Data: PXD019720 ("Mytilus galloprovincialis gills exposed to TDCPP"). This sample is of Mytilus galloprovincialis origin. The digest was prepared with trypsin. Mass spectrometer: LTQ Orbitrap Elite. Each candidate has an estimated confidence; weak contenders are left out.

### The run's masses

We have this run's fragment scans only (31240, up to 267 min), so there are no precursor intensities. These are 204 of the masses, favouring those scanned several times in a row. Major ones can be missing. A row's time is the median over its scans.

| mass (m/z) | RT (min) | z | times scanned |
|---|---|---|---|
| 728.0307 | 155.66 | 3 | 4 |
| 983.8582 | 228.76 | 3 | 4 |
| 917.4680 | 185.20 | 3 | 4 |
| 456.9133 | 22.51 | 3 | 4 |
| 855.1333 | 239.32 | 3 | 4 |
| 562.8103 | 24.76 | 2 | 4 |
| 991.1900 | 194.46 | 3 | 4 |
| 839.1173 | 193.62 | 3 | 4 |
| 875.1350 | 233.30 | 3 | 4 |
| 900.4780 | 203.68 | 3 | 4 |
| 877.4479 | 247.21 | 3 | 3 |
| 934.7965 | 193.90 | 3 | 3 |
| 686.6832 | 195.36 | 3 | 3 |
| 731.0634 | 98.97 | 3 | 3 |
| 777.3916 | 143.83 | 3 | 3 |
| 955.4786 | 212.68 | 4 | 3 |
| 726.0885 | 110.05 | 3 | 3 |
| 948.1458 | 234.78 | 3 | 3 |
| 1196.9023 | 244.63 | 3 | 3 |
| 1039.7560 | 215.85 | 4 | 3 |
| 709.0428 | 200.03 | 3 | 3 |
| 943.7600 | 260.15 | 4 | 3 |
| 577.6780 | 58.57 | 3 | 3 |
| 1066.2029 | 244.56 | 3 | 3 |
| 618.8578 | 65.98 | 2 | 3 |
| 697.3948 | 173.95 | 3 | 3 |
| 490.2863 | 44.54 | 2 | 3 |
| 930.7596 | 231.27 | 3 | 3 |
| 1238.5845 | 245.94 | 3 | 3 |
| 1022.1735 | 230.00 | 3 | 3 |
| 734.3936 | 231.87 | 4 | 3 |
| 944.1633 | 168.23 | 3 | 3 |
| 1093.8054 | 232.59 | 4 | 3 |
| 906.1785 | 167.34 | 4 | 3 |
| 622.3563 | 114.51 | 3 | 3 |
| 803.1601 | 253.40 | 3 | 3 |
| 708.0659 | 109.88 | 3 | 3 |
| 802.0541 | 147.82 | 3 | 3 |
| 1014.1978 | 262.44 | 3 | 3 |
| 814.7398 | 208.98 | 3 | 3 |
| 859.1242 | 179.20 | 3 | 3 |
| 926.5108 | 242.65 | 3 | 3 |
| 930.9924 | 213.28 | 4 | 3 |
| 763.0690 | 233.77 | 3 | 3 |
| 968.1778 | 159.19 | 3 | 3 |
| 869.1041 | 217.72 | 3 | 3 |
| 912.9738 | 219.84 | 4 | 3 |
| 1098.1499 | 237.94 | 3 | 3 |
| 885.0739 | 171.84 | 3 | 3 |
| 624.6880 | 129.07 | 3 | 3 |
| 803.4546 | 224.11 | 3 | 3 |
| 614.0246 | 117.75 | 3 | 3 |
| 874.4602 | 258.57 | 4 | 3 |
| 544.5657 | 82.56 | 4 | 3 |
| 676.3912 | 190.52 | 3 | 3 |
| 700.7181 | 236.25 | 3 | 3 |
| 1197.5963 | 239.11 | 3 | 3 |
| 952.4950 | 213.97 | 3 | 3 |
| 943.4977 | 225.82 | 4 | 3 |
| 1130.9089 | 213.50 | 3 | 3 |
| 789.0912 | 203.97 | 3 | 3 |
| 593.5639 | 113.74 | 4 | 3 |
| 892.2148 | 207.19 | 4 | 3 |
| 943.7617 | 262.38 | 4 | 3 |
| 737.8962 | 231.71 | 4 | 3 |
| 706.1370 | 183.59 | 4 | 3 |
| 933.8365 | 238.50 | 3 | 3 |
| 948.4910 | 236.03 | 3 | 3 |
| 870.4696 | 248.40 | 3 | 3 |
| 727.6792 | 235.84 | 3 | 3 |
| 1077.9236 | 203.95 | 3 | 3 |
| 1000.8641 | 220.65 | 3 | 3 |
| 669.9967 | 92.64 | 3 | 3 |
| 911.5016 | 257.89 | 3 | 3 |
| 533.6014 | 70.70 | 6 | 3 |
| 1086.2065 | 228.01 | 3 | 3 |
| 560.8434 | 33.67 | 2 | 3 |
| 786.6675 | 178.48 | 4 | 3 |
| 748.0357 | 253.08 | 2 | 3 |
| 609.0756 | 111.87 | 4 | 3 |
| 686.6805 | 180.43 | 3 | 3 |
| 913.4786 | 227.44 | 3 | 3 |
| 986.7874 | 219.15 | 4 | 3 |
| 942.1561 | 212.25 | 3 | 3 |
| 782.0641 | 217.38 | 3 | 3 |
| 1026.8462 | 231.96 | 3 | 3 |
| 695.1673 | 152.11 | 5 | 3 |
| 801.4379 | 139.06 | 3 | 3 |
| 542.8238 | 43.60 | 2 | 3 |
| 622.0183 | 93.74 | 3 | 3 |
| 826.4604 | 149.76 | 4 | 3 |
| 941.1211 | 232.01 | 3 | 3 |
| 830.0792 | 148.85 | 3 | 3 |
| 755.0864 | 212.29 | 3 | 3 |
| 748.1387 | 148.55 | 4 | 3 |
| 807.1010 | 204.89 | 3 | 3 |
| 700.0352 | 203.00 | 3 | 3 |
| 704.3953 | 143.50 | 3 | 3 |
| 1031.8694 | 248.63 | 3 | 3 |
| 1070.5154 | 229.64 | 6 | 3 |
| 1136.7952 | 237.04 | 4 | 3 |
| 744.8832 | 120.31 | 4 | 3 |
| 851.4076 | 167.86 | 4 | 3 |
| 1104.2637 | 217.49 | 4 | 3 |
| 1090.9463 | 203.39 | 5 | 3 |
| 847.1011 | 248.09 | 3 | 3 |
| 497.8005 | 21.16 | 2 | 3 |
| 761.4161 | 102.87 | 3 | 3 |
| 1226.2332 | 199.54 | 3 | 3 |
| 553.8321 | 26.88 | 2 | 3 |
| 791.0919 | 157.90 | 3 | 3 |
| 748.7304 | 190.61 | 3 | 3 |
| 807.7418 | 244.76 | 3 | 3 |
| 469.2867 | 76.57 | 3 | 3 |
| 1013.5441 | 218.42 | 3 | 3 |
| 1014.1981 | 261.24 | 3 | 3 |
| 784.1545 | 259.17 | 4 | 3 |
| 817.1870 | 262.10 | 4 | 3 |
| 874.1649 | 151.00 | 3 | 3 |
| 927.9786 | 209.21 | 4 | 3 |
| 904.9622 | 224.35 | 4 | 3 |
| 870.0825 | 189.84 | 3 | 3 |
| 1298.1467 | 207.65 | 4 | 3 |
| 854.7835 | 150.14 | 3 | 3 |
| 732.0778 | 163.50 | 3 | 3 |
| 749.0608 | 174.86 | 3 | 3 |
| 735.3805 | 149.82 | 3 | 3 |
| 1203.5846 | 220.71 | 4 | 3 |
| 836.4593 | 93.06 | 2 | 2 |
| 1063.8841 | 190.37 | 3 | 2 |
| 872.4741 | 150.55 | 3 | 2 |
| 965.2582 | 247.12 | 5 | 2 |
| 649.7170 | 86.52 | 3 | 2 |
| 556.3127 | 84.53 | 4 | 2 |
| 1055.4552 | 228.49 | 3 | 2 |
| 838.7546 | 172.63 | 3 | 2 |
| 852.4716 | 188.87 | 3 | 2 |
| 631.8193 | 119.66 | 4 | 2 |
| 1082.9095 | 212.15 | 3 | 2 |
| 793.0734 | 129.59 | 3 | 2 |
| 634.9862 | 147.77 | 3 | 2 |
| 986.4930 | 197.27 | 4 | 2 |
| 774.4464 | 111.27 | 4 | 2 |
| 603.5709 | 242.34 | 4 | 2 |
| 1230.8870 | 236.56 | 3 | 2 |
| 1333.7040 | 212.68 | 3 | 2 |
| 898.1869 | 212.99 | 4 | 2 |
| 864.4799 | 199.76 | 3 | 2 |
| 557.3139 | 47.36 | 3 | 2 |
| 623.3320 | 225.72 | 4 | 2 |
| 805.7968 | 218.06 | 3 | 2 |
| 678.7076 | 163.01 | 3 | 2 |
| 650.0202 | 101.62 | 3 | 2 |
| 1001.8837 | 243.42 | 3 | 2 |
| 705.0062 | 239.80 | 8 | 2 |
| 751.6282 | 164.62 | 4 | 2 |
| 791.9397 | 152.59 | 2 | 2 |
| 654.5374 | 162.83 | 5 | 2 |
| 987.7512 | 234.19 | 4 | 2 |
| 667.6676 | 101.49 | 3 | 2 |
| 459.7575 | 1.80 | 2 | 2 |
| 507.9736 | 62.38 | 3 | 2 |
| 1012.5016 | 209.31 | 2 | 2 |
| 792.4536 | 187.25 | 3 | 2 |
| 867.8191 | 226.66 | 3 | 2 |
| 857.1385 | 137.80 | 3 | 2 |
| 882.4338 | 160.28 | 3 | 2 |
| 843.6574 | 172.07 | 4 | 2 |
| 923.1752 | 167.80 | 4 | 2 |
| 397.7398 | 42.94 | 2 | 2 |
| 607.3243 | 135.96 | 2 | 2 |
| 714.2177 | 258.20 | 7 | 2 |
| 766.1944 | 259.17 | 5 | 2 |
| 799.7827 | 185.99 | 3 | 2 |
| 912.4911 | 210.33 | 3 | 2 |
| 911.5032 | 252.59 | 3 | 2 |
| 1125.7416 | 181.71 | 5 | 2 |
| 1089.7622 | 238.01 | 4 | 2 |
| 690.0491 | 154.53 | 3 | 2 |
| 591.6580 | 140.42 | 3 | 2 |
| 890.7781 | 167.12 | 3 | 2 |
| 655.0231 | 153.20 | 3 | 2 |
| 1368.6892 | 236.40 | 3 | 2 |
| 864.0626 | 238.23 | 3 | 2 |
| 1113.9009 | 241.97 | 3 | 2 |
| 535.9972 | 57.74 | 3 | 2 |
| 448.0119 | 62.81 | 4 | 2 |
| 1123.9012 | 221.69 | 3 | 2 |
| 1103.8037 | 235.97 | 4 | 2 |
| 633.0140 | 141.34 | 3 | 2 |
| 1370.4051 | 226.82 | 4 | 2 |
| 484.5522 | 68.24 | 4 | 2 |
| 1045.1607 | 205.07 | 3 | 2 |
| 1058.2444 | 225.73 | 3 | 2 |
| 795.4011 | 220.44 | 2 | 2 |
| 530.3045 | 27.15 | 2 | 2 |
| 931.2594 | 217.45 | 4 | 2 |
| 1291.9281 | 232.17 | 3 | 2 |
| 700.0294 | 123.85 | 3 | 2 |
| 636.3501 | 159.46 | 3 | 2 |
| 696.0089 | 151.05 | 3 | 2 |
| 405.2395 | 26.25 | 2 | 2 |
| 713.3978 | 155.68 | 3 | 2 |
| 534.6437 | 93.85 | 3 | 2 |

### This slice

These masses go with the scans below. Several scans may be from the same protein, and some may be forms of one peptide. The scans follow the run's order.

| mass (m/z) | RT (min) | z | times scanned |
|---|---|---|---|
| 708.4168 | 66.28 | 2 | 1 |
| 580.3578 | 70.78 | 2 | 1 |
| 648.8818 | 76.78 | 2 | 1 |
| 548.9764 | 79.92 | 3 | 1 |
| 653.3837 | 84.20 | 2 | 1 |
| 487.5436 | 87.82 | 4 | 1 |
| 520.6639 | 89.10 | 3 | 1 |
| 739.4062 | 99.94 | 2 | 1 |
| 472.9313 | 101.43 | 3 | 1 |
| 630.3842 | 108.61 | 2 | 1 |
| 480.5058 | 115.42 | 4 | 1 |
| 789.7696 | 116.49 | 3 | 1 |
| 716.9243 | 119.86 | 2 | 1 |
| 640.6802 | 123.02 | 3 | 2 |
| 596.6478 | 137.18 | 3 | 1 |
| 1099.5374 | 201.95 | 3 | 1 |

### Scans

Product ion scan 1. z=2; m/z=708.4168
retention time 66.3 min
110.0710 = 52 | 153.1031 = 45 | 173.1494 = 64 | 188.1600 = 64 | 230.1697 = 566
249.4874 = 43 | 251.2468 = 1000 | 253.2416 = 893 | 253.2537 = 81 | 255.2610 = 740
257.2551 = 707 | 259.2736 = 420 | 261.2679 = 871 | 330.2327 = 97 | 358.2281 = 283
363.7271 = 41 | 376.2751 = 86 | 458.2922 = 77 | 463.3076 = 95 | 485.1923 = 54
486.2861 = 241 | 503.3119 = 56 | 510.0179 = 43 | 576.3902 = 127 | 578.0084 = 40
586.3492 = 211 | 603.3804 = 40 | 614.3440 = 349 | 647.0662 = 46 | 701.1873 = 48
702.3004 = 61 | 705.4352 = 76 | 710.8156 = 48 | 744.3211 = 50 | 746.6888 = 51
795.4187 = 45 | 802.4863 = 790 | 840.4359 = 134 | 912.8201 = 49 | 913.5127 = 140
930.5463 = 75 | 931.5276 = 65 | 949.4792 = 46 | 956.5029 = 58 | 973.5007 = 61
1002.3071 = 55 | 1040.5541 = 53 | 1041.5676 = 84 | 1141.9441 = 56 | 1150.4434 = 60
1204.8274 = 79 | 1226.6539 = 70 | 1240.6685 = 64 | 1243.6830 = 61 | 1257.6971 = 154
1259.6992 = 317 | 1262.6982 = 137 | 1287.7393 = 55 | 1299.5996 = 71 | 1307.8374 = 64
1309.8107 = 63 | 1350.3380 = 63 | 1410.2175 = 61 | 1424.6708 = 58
Labelled peaks: {"y1 +K[TMT6plex]": 376.2751, "y2 +S": 463.3076, "y3 +L": 576.3902, "y4 +E": 705.4352, "y5 +P": 802.4863, "y6 +Q": 930.5463, "b1 +[TMT6plex]-Q": 358.2281, "b2 +Q": 486.2861, "b3 +Q": 614.3440, "b5 +PE": 840.4359, "b7 +LS": 1040.5541, "y6-NH3": 913.5127, "y7-NH3": 1041.5676, "a1": 330.2327, "a2": 458.2922, "a3": 586.3492, "tag ion": 230.1697}
Peptide call: [TMT6plex]-QQQPELSK[TMT6plex]
Posterior probability: 0.99

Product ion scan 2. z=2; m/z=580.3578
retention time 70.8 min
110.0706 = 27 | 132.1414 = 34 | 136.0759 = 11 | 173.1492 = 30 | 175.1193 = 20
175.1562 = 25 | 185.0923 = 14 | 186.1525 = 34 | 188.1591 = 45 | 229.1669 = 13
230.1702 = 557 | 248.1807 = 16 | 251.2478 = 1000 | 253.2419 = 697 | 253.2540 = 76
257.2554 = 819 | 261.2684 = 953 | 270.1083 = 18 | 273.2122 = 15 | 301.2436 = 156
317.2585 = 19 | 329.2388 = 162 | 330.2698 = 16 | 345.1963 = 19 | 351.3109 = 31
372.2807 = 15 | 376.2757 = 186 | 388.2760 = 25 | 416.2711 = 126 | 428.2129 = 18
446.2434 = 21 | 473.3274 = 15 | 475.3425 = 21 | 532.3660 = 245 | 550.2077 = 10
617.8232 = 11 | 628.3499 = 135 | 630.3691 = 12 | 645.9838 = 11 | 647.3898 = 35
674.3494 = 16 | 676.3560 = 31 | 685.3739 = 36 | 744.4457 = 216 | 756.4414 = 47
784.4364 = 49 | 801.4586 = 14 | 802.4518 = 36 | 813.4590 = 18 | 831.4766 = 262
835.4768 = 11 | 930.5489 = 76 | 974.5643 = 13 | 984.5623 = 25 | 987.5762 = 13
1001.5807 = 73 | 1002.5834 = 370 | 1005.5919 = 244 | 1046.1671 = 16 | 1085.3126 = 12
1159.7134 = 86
Labelled peaks: {"y1 +K[TMT6plex]": 376.2757, "y2 +V": 475.3425, "y3 +G": 532.3660, "y4 +D": 647.3898, "y5 +P": 744.4457, "y6 +S": 831.4766, "b1 +[TMT6plex]-V": 329.2388, "b2 +S": 416.2711, "b4 +PD": 628.3499, "b5 +G": 685.3739, "b6 +V": 784.4364, "y4-NH3": 630.3691, "y6-H2O": 813.4590, "a1": 301.2436, "a2": 388.2760, "a6": 756.4414, "p": 1159.7134, "internal PDG": 270.1083, "tag ion": 230.1702}
Peptide call: [TMT6plex]-VSPDGVK[TMT6plex]
Posterior probability: 0.99

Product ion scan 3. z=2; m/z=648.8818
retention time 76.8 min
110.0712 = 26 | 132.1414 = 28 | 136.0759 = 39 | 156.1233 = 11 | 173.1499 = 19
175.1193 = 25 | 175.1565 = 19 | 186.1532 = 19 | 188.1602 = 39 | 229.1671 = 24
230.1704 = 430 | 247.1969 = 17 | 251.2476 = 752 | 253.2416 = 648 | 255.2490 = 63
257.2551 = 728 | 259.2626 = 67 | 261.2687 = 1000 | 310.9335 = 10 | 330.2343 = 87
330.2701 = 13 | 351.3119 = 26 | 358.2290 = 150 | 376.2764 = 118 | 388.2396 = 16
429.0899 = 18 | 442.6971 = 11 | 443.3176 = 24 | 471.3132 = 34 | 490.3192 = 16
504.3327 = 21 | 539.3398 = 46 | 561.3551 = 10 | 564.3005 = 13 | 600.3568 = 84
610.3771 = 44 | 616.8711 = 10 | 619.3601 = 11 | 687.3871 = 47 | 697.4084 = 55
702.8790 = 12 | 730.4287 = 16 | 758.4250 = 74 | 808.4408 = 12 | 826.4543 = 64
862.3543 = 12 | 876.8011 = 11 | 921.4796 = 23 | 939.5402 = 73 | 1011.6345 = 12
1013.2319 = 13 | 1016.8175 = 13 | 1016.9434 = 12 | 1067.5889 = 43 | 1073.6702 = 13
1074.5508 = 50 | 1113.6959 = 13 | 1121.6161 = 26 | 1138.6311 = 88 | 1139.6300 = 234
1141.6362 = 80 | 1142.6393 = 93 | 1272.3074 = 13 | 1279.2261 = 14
Labelled peaks: {"y1 +K[TMT6plex]": 376.2764, "y2 +Y": 539.3398, "y3 +A": 610.3771, "y4 +S": 697.4084, "y5 +E": 826.4543, "y6 +I": 939.5402, "b1 +[TMT6plex]-Q": 358.2290, "b2 +I": 471.3132, "b3 +E": 600.3568, "b4 +S": 687.3871, "b5 +A": 758.4250, "y5-H2O": 808.4408, "a1": 330.2343, "a2": 443.3176, "a5": 730.4287, "immonium Y": 136.0759, "tag ion": 230.1704}
Peptide call: [TMT6plex]-QIESAYK[TMT6plex]
Posterior probability: 0.99

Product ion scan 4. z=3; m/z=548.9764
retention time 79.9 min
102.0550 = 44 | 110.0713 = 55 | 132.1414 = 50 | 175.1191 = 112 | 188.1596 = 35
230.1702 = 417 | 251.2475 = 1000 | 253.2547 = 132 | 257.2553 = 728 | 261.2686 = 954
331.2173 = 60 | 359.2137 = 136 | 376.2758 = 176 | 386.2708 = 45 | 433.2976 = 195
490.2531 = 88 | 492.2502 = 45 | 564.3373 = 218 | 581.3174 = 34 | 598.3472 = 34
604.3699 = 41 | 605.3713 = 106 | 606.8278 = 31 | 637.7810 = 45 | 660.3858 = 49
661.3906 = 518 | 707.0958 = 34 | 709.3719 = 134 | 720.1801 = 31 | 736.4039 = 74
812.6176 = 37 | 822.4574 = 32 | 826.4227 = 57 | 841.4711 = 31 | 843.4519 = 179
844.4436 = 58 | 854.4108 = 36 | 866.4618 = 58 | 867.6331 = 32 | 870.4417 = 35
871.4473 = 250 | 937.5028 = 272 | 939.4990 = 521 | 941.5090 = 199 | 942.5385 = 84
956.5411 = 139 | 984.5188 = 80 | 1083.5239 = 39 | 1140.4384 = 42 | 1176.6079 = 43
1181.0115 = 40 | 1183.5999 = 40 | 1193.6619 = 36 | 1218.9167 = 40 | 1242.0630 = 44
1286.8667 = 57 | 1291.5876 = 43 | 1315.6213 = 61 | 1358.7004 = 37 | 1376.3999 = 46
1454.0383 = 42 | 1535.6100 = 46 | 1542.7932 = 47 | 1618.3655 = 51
Labelled peaks: {"y1 +K[TMT6plex]": 376.2758, "y2 +G": 433.2976, "y3 +M": 564.3373, "y4 +P": 661.3906, "b1 +[TMT6plex]-R": 386.2708, "b3 +PD": 598.3472, "b6 +GSE": 871.4473, "a6": 843.4519, "immonium E": 102.0550, "tag ion": 230.1702}
Peptide call: [TMT6plex]-RPDGSEIPMGK[TMT6plex]
Posterior probability: 0.99

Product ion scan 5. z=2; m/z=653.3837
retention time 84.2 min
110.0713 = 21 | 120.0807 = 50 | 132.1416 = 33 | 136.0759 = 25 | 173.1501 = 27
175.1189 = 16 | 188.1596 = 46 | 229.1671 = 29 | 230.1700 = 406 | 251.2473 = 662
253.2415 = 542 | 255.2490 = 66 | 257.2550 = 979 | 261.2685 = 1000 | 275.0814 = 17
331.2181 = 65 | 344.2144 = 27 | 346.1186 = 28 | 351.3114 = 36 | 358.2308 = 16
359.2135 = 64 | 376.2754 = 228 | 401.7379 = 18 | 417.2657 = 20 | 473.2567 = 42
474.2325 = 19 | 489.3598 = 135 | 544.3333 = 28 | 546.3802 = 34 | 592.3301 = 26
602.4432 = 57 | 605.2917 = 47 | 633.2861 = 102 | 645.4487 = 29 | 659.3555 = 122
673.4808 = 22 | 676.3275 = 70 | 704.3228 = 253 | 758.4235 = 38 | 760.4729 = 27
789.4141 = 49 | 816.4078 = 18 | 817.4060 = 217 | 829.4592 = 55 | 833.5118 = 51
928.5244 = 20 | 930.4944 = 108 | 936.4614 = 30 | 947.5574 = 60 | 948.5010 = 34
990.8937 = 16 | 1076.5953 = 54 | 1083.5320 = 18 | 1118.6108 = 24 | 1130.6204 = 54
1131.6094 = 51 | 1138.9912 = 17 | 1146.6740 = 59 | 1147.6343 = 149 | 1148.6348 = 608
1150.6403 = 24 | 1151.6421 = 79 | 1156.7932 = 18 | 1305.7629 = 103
Labelled peaks: {"y1 +K[TMT6plex]": 376.2754, "y2 +L": 489.3598, "y3 +I": 602.4432, "y4 +A": 673.4808, "y5 +C[Carbamidomethyl]": 833.5118, "y6 +N": 947.5574, "b1 +[TMT6plex]-E": 359.2135, "b2 +N": 473.2567, "b3 +C[Carbamidomethyl]": 633.2861, "b4 +A": 704.3228, "b5 +I": 817.4060, "b6 +L": 930.4944, "a1": 331.2181, "a3": 605.2917, "a4": 676.3275, "a5": 789.4141, "p": 1305.7629, "tag ion": 230.1700}
Peptide call: [TMT6plex]-ENC[Carbamidomethyl]AILK[TMT6plex]
Posterior probability: 0.99

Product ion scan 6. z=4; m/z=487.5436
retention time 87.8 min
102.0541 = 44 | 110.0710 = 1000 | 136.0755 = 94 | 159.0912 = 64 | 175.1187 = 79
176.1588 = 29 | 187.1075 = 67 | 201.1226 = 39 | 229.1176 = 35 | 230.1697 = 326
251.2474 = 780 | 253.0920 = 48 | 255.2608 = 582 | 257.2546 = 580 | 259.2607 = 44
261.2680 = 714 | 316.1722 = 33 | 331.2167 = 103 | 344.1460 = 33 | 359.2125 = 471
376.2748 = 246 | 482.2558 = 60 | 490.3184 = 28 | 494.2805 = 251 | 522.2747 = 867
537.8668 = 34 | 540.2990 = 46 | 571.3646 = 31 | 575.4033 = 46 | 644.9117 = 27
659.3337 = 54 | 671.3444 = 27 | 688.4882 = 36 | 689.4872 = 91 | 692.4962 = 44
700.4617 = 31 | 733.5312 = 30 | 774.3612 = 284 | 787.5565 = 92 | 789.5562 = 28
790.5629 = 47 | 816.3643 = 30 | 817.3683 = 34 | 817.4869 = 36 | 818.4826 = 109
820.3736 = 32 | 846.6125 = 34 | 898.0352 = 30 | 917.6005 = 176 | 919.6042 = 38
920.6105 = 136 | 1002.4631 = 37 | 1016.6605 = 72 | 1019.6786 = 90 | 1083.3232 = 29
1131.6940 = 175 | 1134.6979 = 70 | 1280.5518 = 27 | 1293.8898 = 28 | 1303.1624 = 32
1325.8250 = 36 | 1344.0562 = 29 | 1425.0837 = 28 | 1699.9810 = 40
Labelled peaks: {"y1 +K[TMT6plex]": 376.2748, "y2 +K[TMT6plex]": 733.5312, "y3 +L": 846.6125, "y5^2 +EV": 537.8668, "y7^2 +DV": 644.9117, "b1 +[TMT6plex]-E": 359.2125, "b2 +Y": 522.2747, "b3 +H": 659.3337, "b4 +D": 774.3612, "b6 +VE": 1002.4631, "a1": 331.2167, "a2": 494.2805, "internal DVE": 344.1460, "immonium E": 102.0541, "immonium H": 110.0710, "immonium Y": 136.0755, "tag ion": 230.1697}
Peptide call: [TMT6plex]-EYHDVEVLK[TMT6plex]K[TMT6plex]
Posterior probability: 0.99

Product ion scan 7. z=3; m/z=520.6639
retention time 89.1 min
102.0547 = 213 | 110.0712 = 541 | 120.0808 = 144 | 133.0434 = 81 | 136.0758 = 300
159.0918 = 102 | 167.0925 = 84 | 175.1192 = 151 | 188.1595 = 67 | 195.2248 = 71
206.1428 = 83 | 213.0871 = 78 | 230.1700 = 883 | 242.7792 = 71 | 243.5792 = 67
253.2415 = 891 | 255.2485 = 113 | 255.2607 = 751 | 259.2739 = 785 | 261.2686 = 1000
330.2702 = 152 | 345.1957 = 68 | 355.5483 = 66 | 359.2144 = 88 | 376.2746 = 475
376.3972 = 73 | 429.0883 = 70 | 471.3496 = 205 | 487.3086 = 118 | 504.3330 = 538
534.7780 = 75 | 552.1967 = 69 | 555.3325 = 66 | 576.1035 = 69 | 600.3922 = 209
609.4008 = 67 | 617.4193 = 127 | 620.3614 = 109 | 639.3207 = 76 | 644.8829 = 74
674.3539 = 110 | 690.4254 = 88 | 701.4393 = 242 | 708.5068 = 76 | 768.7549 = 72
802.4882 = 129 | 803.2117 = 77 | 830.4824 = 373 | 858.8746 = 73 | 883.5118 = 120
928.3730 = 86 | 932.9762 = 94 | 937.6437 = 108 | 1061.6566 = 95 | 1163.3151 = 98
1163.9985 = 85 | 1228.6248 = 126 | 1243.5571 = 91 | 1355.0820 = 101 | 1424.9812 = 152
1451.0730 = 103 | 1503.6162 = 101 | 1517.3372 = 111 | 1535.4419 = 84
Labelled peaks: {"y1 +K[TMT6plex]": 376.2746, "y2 +Q": 504.3330, "y3 +I": 617.4193, "b2 +K[TMT6plex]L": 471.3496, "b3 +E": 600.3922, "b4 +T": 701.4393, "b5 +E": 830.4824, "y2-NH3": 487.3086, "a1": 330.2702, "a5": 802.4882, "immonium E": 102.0547, "tag ion": 230.1700}
Peptide call: K[TMT6plex]LETELIQK[TMT6plex]
Posterior probability: 0.95

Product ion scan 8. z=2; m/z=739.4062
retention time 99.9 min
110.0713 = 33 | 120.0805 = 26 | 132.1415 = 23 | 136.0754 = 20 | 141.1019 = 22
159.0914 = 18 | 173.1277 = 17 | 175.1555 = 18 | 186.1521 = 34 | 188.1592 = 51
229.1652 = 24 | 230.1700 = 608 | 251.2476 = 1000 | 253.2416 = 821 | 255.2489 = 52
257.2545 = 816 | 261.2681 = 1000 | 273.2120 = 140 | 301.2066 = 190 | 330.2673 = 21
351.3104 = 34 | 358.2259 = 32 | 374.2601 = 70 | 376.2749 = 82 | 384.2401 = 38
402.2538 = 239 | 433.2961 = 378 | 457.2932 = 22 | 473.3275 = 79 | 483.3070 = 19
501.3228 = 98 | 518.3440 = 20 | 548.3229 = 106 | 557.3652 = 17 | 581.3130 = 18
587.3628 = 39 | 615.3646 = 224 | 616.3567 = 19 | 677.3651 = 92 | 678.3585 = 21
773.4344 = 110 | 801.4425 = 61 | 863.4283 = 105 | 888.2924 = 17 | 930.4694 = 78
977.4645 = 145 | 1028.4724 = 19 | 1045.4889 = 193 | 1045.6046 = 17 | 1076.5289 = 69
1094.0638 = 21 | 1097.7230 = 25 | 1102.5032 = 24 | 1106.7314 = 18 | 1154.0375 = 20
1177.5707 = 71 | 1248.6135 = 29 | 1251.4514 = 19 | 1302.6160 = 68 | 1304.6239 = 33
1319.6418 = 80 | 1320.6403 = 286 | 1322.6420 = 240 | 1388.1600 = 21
Labelled peaks: {"y1 +K[TMT6plex]": 376.2749, "y2 +G": 433.2961, "y3 +D": 548.3229, "y4 +E": 677.3651, "b1 +[TMT6plex]-A": 301.2066, "b2 +T": 402.2538, "b3 +V": 501.3228, "b4 +N": 615.3646, "b5 +W": 801.4425, "b2-H2O": 384.2401, "b3-H2O": 483.3070, "a1": 273.2120, "a2": 374.2601, "a3": 473.3275, "immonium W": 159.0914, "tag ion": 230.1700}
Peptide call: [TMT6plex]-ATVNWEDGK[TMT6plex]
Posterior probability: 0.99

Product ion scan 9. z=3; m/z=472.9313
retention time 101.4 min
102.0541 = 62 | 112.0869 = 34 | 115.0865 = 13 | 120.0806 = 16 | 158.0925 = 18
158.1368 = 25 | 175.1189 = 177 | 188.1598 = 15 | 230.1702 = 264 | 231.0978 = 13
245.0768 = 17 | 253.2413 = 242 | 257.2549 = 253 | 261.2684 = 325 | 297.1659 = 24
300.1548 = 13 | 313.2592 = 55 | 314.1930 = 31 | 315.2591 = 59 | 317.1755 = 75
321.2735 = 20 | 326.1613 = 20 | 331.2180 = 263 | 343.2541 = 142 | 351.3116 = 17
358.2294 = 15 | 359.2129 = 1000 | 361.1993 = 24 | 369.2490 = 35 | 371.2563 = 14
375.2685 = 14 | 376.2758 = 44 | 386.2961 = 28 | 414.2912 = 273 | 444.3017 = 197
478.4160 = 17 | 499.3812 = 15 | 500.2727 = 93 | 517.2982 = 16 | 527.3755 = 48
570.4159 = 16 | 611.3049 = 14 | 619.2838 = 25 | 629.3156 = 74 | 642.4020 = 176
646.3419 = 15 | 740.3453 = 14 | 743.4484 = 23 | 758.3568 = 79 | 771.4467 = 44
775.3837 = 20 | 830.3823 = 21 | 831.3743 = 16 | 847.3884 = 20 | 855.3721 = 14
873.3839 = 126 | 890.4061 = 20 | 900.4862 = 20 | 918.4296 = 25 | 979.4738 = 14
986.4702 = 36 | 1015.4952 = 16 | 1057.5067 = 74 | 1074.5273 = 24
Labelled peaks: {"y1 +R": 175.1189, "y2 +R": 331.2180, "y3 +W": 517.2982, "y4 +E": 646.3419, "y5 +E": 775.3837, "y6 +D": 890.4061, "y8 +AI": 1074.5273, "b1 +[TMT6plex]-L": 343.2541, "b2 +A": 414.2912, "b3 +I": 527.3755, "b4 +D": 642.4020, "b5 +E": 771.4467, "b6 +E": 900.4862, "y1-NH3": 158.0925, "y2-NH3": 314.1930, "y3-NH3": 500.2727, "y4-NH3": 629.3156, "y5-NH3": 758.3568, "y6-NH3": 873.3839, "y7-NH3": 986.4702, "y8-NH3": 1057.5067, "a1": 315.2591, "a2": 386.2961, "a3": 499.3812, "a5": 743.4484, "internal AID": 300.1548, "immonium E": 102.0541, "immonium R-NH3": 112.0869, "tag ion": 230.1702}
Peptide call: [TMT6plex]-LAIDEEWRR
Posterior probability: 0.99

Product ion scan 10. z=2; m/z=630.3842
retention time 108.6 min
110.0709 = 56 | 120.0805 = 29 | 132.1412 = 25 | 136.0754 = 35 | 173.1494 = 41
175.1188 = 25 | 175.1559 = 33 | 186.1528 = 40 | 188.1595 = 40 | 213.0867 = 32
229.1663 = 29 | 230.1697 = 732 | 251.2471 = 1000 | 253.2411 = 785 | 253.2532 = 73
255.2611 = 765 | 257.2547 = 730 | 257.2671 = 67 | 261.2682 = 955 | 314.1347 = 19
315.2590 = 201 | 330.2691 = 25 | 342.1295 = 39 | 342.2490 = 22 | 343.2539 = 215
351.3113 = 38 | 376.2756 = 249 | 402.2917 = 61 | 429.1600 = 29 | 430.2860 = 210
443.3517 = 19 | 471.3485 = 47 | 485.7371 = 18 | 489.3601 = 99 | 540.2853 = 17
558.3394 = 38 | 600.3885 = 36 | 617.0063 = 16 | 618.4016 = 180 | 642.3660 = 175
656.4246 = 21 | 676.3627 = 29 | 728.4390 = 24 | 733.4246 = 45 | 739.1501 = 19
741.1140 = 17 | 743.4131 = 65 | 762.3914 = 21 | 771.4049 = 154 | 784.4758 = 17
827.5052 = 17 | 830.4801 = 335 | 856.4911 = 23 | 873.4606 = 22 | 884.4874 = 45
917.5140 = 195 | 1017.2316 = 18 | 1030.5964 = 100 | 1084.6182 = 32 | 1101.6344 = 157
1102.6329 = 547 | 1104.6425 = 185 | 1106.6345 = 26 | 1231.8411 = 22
Labelled peaks: {"y1 +K[TMT6plex]": 376.2756, "y2 +L": 489.3601, "y3 +E": 618.4016, "y4 +D": 733.4246, "y5 +P": 830.4801, "y6 +S": 917.5140, "b1 +[TMT6plex]-L": 343.2539, "b2 +S": 430.2860, "b4 +PD": 642.3660, "b5 +E": 771.4049, "b6 +L": 884.4874, "y2-H2O": 471.3485, "y3-H2O": 600.3885, "a1": 315.2590, "a2": 402.2917, "a5": 743.4131, "a6": 856.4911, "internal PDE": 342.1295, "internal SPDE": 429.1600, "tag ion": 230.1697}
Peptide call: [TMT6plex]-LSPDELK[TMT6plex]
Posterior probability: 0.90

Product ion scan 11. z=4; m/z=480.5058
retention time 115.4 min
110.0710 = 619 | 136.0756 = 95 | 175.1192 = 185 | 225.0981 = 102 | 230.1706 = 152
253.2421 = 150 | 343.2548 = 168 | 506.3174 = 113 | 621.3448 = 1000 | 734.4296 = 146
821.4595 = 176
Labelled peaks: {"y1 +R": 175.1192, "b1 +[TMT6plex]-L": 343.2548, "b2 +Y": 506.3174, "b3 +D": 621.3448, "b4 +L": 734.4296, "b5 +S": 821.4595, "internal SH": 225.0981, "immonium H": 110.0710, "immonium Y": 136.0756, "tag ion": 230.1706}
Peptide call: [TMT6plex]-LYDLSHAEMDAIRR
Posterior probability: 0.90

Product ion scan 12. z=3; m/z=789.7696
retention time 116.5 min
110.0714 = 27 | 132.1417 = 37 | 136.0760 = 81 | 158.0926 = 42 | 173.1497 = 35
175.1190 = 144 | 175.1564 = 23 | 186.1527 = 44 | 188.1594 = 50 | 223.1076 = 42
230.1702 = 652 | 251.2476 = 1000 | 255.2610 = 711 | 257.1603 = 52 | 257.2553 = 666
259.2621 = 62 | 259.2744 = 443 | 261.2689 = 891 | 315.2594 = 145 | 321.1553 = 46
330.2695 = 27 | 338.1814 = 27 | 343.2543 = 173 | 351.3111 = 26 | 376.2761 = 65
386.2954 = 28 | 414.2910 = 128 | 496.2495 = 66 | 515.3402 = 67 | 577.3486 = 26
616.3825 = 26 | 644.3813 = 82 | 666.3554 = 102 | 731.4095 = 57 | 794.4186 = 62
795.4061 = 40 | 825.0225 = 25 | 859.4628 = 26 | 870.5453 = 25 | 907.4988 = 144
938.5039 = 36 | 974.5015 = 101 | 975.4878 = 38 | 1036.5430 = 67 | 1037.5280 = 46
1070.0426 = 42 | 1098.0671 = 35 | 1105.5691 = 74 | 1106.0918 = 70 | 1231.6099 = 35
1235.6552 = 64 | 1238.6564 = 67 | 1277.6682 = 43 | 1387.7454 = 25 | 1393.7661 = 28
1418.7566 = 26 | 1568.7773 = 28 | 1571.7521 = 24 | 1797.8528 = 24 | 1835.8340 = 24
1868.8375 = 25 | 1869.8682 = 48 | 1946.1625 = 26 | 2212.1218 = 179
Labelled peaks: {"y1 +R": 175.1190, "y2 +Y": 338.1814, "y4 +AS": 496.2495, "y6 +GI": 666.3554, "y7 +Q": 794.4186, "y8 +L": 907.4988, "y9 +E": 1036.5430, "b1 +[TMT6plex]-L": 343.2543, "b2 +A": 414.2910, "b3 +T": 515.3402, "b4 +E": 644.3813, "b5 +S": 731.4095, "b6 +Q": 859.4628, "b7 +D": 974.5015, "y1-NH3": 158.0926, "y2-NH3": 321.1553, "a1": 315.2594, "a2": 386.2954, "a4": 616.3825, "immonium Y": 136.0760, "tag ion": 230.1702}
Peptide call: [TMT6plex]-LATESQDK[TMT6plex]ELQGIASYR
Posterior probability: 0.99

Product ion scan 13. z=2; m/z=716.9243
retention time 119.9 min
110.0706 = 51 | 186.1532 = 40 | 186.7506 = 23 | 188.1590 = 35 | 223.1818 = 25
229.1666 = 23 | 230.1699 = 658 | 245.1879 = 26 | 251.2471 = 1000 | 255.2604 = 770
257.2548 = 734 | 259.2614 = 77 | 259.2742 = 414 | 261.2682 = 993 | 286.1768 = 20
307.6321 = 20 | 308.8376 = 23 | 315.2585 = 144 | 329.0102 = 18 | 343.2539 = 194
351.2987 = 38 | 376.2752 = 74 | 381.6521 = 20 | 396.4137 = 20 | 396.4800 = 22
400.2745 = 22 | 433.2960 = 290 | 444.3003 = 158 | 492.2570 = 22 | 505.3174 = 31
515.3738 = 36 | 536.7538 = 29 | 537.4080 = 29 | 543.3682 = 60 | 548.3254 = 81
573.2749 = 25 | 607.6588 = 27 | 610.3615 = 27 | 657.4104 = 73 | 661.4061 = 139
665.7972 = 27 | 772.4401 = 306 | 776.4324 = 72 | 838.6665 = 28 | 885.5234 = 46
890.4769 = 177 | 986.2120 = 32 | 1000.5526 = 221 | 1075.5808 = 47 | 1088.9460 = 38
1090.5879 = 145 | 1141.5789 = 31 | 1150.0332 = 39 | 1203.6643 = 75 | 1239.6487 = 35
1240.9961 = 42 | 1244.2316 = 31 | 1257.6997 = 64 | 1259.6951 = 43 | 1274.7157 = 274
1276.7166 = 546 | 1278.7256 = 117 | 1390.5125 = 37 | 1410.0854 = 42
Labelled peaks: {"y1 +K[TMT6plex]": 376.2752, "y2 +G": 433.2960, "y3 +D": 548.3254, "y4 +L": 661.4061, "y5 +D": 776.4324, "y6 +N": 890.4769, "y8 +TV": 1090.5879, "b1 +[TMT6plex]-L": 343.2539, "b2 +T": 444.3003, "b3 +V": 543.3682, "b4 +N": 657.4104, "b5 +D": 772.4401, "b6 +L": 885.5234, "b7 +D": 1000.5526, "a1": 315.2585, "a3": 515.3738, "tag ion": 230.1699}
Peptide call: [TMT6plex]-LTVNDLDGK[TMT6plex]
Posterior probability: 0.99

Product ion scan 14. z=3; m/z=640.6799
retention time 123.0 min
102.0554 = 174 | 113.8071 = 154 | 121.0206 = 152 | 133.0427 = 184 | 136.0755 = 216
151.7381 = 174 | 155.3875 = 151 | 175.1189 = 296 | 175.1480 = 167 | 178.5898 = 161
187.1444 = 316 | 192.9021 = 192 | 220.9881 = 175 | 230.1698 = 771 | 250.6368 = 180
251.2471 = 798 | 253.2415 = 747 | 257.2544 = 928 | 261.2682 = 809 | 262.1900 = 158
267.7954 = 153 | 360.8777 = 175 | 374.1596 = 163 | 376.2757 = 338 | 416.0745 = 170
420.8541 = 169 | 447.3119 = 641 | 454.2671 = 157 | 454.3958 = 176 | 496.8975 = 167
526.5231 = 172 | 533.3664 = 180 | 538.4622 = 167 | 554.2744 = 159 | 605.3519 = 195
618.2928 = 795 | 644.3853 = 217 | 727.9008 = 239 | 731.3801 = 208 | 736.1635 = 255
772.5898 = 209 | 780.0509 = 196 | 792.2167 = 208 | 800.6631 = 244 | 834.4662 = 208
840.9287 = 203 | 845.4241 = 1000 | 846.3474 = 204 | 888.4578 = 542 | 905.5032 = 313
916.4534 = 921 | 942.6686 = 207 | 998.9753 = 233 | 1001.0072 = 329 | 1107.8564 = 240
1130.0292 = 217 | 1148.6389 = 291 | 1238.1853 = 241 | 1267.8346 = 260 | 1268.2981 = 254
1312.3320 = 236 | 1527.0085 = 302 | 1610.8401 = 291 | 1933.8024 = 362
Labelled peaks: {"y1 +K[TMT6plex]": 376.2757, "y2 +A": 447.3119, "y5 +C[Carbamidomethyl]NL": 834.4662, "y6 +A": 905.5032, "b4": 618.2928, "b5 +I": 731.3801, "b7 +GG": 845.4241, "b8 +A": 916.4534, "a8": 888.4578, "immonium C(cam)": 133.0427, "tag ion": 230.1698}
Peptide call: [TMT6plex]-GDTDIGGAVAC[Carbamidomethyl]NLAK[TMT6plex]
Posterior probability: 0.99

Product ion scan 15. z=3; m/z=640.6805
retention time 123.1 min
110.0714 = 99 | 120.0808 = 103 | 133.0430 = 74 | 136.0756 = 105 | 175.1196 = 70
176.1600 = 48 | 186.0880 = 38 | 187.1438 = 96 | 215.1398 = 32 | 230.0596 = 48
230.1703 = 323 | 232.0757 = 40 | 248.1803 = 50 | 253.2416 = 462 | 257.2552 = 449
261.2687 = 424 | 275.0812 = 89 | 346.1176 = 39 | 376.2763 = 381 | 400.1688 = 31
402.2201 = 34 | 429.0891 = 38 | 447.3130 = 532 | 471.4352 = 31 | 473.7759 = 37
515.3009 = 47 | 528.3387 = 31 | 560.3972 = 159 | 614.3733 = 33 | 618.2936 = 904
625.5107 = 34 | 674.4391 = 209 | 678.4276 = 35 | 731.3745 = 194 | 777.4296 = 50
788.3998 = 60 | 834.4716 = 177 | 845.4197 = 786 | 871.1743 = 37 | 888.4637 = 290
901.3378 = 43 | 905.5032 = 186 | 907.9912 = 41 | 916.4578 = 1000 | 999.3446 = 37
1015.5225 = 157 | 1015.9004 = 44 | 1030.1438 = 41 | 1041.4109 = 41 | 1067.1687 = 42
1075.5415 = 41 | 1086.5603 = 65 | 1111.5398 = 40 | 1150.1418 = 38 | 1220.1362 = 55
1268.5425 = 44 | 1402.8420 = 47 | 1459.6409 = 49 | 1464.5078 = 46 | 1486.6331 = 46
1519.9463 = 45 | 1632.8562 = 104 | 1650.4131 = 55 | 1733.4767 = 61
Same precursor as scan 14 and at about the same time. Recurring here: scan 14's b4, b5, b7, b8, y1, y2, y5 and y6.
Labelled peaks: {"y1 +K[TMT6plex]": 376.2763, "y2 +A": 447.3130, "y3 +L": 560.3972, "y4 +N": 674.4391, "y5 +C[Carbamidomethyl]": 834.4716, "y6 +A": 905.5032, "b2 +[TMT6plex]-GD": 402.2201, "b4 +TD": 618.2936, "b5 +I": 731.3745, "b6 +G": 788.3998, "b7 +G": 845.4197, "b8 +A": 916.4578, "b9 +V": 1015.5225, "b10 +A": 1086.5603, "a8": 888.4637, "internal GGA": 186.0880, "internal AC[Carbamidomethyl]": 232.0757, "internal C[Carbamidomethyl]N": 275.0812, "internal AC[Carbamidomethyl]N": 346.1176, "immonium C(cam)": 133.0430, "tag ion": 230.1703}
Peptide call: [TMT6plex]-GDTDIGGAVAC[Carbamidomethyl]NLAK[TMT6plex]
Posterior probability: 0.99

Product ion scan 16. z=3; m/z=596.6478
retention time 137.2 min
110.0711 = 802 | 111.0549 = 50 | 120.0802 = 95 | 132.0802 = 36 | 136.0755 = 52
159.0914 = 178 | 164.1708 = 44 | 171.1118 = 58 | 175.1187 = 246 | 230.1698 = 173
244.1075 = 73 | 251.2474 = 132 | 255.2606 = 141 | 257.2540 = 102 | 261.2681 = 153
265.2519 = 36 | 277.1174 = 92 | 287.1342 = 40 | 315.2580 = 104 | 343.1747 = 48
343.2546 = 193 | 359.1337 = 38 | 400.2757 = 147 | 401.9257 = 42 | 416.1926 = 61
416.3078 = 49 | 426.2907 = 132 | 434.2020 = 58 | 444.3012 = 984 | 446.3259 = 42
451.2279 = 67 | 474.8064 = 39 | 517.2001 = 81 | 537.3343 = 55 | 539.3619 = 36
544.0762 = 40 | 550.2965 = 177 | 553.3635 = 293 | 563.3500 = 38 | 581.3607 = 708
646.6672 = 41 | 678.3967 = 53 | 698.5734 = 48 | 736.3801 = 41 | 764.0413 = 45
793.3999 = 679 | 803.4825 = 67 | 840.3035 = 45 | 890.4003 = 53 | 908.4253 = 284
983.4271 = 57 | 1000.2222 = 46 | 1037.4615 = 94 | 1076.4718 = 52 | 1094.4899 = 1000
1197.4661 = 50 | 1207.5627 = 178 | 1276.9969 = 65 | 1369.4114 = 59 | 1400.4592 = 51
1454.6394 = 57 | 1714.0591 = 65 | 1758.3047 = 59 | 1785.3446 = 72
Labelled peaks: {"y1 +R": 175.1187, "y3 +FE": 451.2279, "y4 +V": 550.2965, "y5 +W": 736.3801, "y6 +G": 793.3999, "y7 +D": 908.4253, "y8 +E": 1037.4615, "y9 +G": 1094.4899, "y10 +I": 1207.5627, "b1 +[TMT6plex]-L": 343.2546, "b2 +T": 444.3012, "b3 +H": 581.3607, "y2-NH3": 287.1342, "y3-NH3": 434.2020, "y9-H2O": 1076.4718, "b2-H2O": 426.2907, "b3-H2O": 563.3500, "a1": 315.2580, "a2": 416.3078, "a3": 553.3635, "internal IG": 171.1118, "internal GW": 244.1075, "internal FE": 277.1174, "internal GWV": 343.1747, "internal DGW": 359.1337, "immonium H": 110.0711, "immonium F": 120.0802, "immonium W": 159.0914, "tag ion": 230.1698}
Peptide call: [TMT6plex]-LTHIGEDGWVFER
Posterior probability: 0.99

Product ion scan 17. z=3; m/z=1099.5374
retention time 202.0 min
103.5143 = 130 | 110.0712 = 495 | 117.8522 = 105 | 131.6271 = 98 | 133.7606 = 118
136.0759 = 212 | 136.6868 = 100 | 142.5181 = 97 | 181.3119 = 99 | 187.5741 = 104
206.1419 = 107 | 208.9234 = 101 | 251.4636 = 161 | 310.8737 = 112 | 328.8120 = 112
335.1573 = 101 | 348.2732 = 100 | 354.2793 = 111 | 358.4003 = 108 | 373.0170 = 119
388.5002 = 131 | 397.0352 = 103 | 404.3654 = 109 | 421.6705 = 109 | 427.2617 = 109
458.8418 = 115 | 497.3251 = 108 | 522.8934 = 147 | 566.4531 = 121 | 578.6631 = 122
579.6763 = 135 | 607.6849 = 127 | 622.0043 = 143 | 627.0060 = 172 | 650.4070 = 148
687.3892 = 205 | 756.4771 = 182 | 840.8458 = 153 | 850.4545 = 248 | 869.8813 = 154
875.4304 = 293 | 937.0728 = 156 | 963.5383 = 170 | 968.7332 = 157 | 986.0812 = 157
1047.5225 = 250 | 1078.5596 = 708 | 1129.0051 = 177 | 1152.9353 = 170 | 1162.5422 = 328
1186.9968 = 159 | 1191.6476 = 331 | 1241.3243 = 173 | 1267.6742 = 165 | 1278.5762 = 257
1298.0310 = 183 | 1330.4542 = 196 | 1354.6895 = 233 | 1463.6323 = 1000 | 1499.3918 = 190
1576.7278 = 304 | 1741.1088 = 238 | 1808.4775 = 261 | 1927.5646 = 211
Labelled peaks: {"y7": 875.4304, "y9 +AT": 1047.5225, "y10 +D": 1162.5422, "y12 +WD": 1463.6323, "y13 +L": 1576.7278, "b4": 687.3892, "b5 +Y": 850.4545, "b6 +I": 963.5383, "b7 +D": 1078.5596, "b8 +L": 1191.6476, "b9 +Y": 1354.6895, "immonium H": 110.0712, "immonium Y": 136.0759}
Peptide call: [TMT6plex]-LQTDYIDLYQTHLWDDATPIEETMR
Posterior probability: 0.90

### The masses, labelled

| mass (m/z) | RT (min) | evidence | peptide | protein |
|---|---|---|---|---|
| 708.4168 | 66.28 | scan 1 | [TMT6plex]-QQQPELSK[TMT6plex] | Tetratricopeptide repeat protein 29 (A0A8B6CZ75) |
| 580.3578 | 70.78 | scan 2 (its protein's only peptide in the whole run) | [TMT6plex]-VSPDGVK[TMT6plex] | FAS1 domain-containing protein (A0A8B6F6T7) (rests on one peptide) |
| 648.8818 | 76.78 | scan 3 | [TMT6plex]-QIESAYK[TMT6plex] | Poly [ADP-ribose] polymerase (A0A8B6H758) |
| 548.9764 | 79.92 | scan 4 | [TMT6plex]-RPDGSEIPMGK[TMT6plex] | Poly [ADP-ribose] polymerase (A0A8B6H758) |
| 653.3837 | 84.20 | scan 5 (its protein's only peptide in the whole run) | [TMT6plex]-ENC[Carbamidomethyl]AILK[TMT6plex] | Uncharacterized protein (A0A8B6BNF5) (rests on one peptide) |
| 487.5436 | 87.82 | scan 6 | [TMT6plex]-EYHDVEVLK[TMT6plex]K[TMT6plex] | Poly [ADP-ribose] polymerase (A0A8B6H758) |
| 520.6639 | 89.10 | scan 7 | K[TMT6plex]LETELIQK[TMT6plex] | Calcyclin-binding protein (A0A8B6CEY4) |
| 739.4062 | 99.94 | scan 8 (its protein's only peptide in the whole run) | [TMT6plex]-ATVNWEDGK[TMT6plex] | Lipocalin/cytosolic fatty-acid binding domain-containing protein (A0A8B6F9U2) (rests on one peptide) |
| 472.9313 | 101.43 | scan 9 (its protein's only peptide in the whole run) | [TMT6plex]-LAIDEEWRR | Caspase 7 (A0A8B6EQN3) (rests on one peptide) |
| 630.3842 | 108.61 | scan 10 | [TMT6plex]-LSPDELK[TMT6plex] | Cilia- and flagella-associated protein 36 (A0A8B6C0Q6) |
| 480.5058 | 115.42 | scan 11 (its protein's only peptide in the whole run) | [TMT6plex]-LYDLSHAEMDAIRR | NADH dehydrogenase [ubiquinone] 1 beta subcomplex subunit 4 (A0A8B6D1E5) (rests on one peptide) |
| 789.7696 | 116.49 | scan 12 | [TMT6plex]-LATESQDK[TMT6plex]ELQGIASYR | Tetratricopeptide repeat protein 29 (A0A8B6CZ75) |
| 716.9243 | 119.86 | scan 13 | [TMT6plex]-LTVNDLDGK[TMT6plex] | Calcyclin-binding protein (A0A8B6CEY4) |
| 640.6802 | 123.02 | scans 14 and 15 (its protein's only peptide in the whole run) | [TMT6plex]-GDTDIGGAVAC[Carbamidomethyl]NLAK[TMT6plex] | NmrA-like family domain-containing protein 1 (A0A8B6GK15) (rests on one peptide) |
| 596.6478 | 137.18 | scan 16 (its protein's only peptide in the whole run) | [TMT6plex]-LTHIGEDGWVFER | pyridoxal 5'-phosphate synthase (A0A8B6EXR5) (rests on one peptide) |
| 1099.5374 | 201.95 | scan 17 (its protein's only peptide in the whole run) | [TMT6plex]-LQTDYIDLYQTHLWDDATPIEETMR | NADP-dependent oxidoreductase domain-containing protein (A0A8B6GM89) (rests on one peptide) |

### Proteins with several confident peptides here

- Scans 1 and 12: 2 peptides of Tetratricopeptide repeat protein 29 (MGAL_10B037325, A0A8B6CZ75). These scans cover residues 238-245 and 454-470 of its 691 residues.
- Scans 3, 4 and 6: 3 peptides of Poly [ADP-ribose] polymerase (MGAL_10B060864, A0A8B6H758). These scans cover residues 326-335, 682-688 and 939-949 of its 988 residues.
- Scans 7 and 13: 2 peptides of Calcyclin-binding protein (MGAL_10B089095, A0A8B6CEY4). These scans cover residues 37-45 and 114-122 of its 224 residues.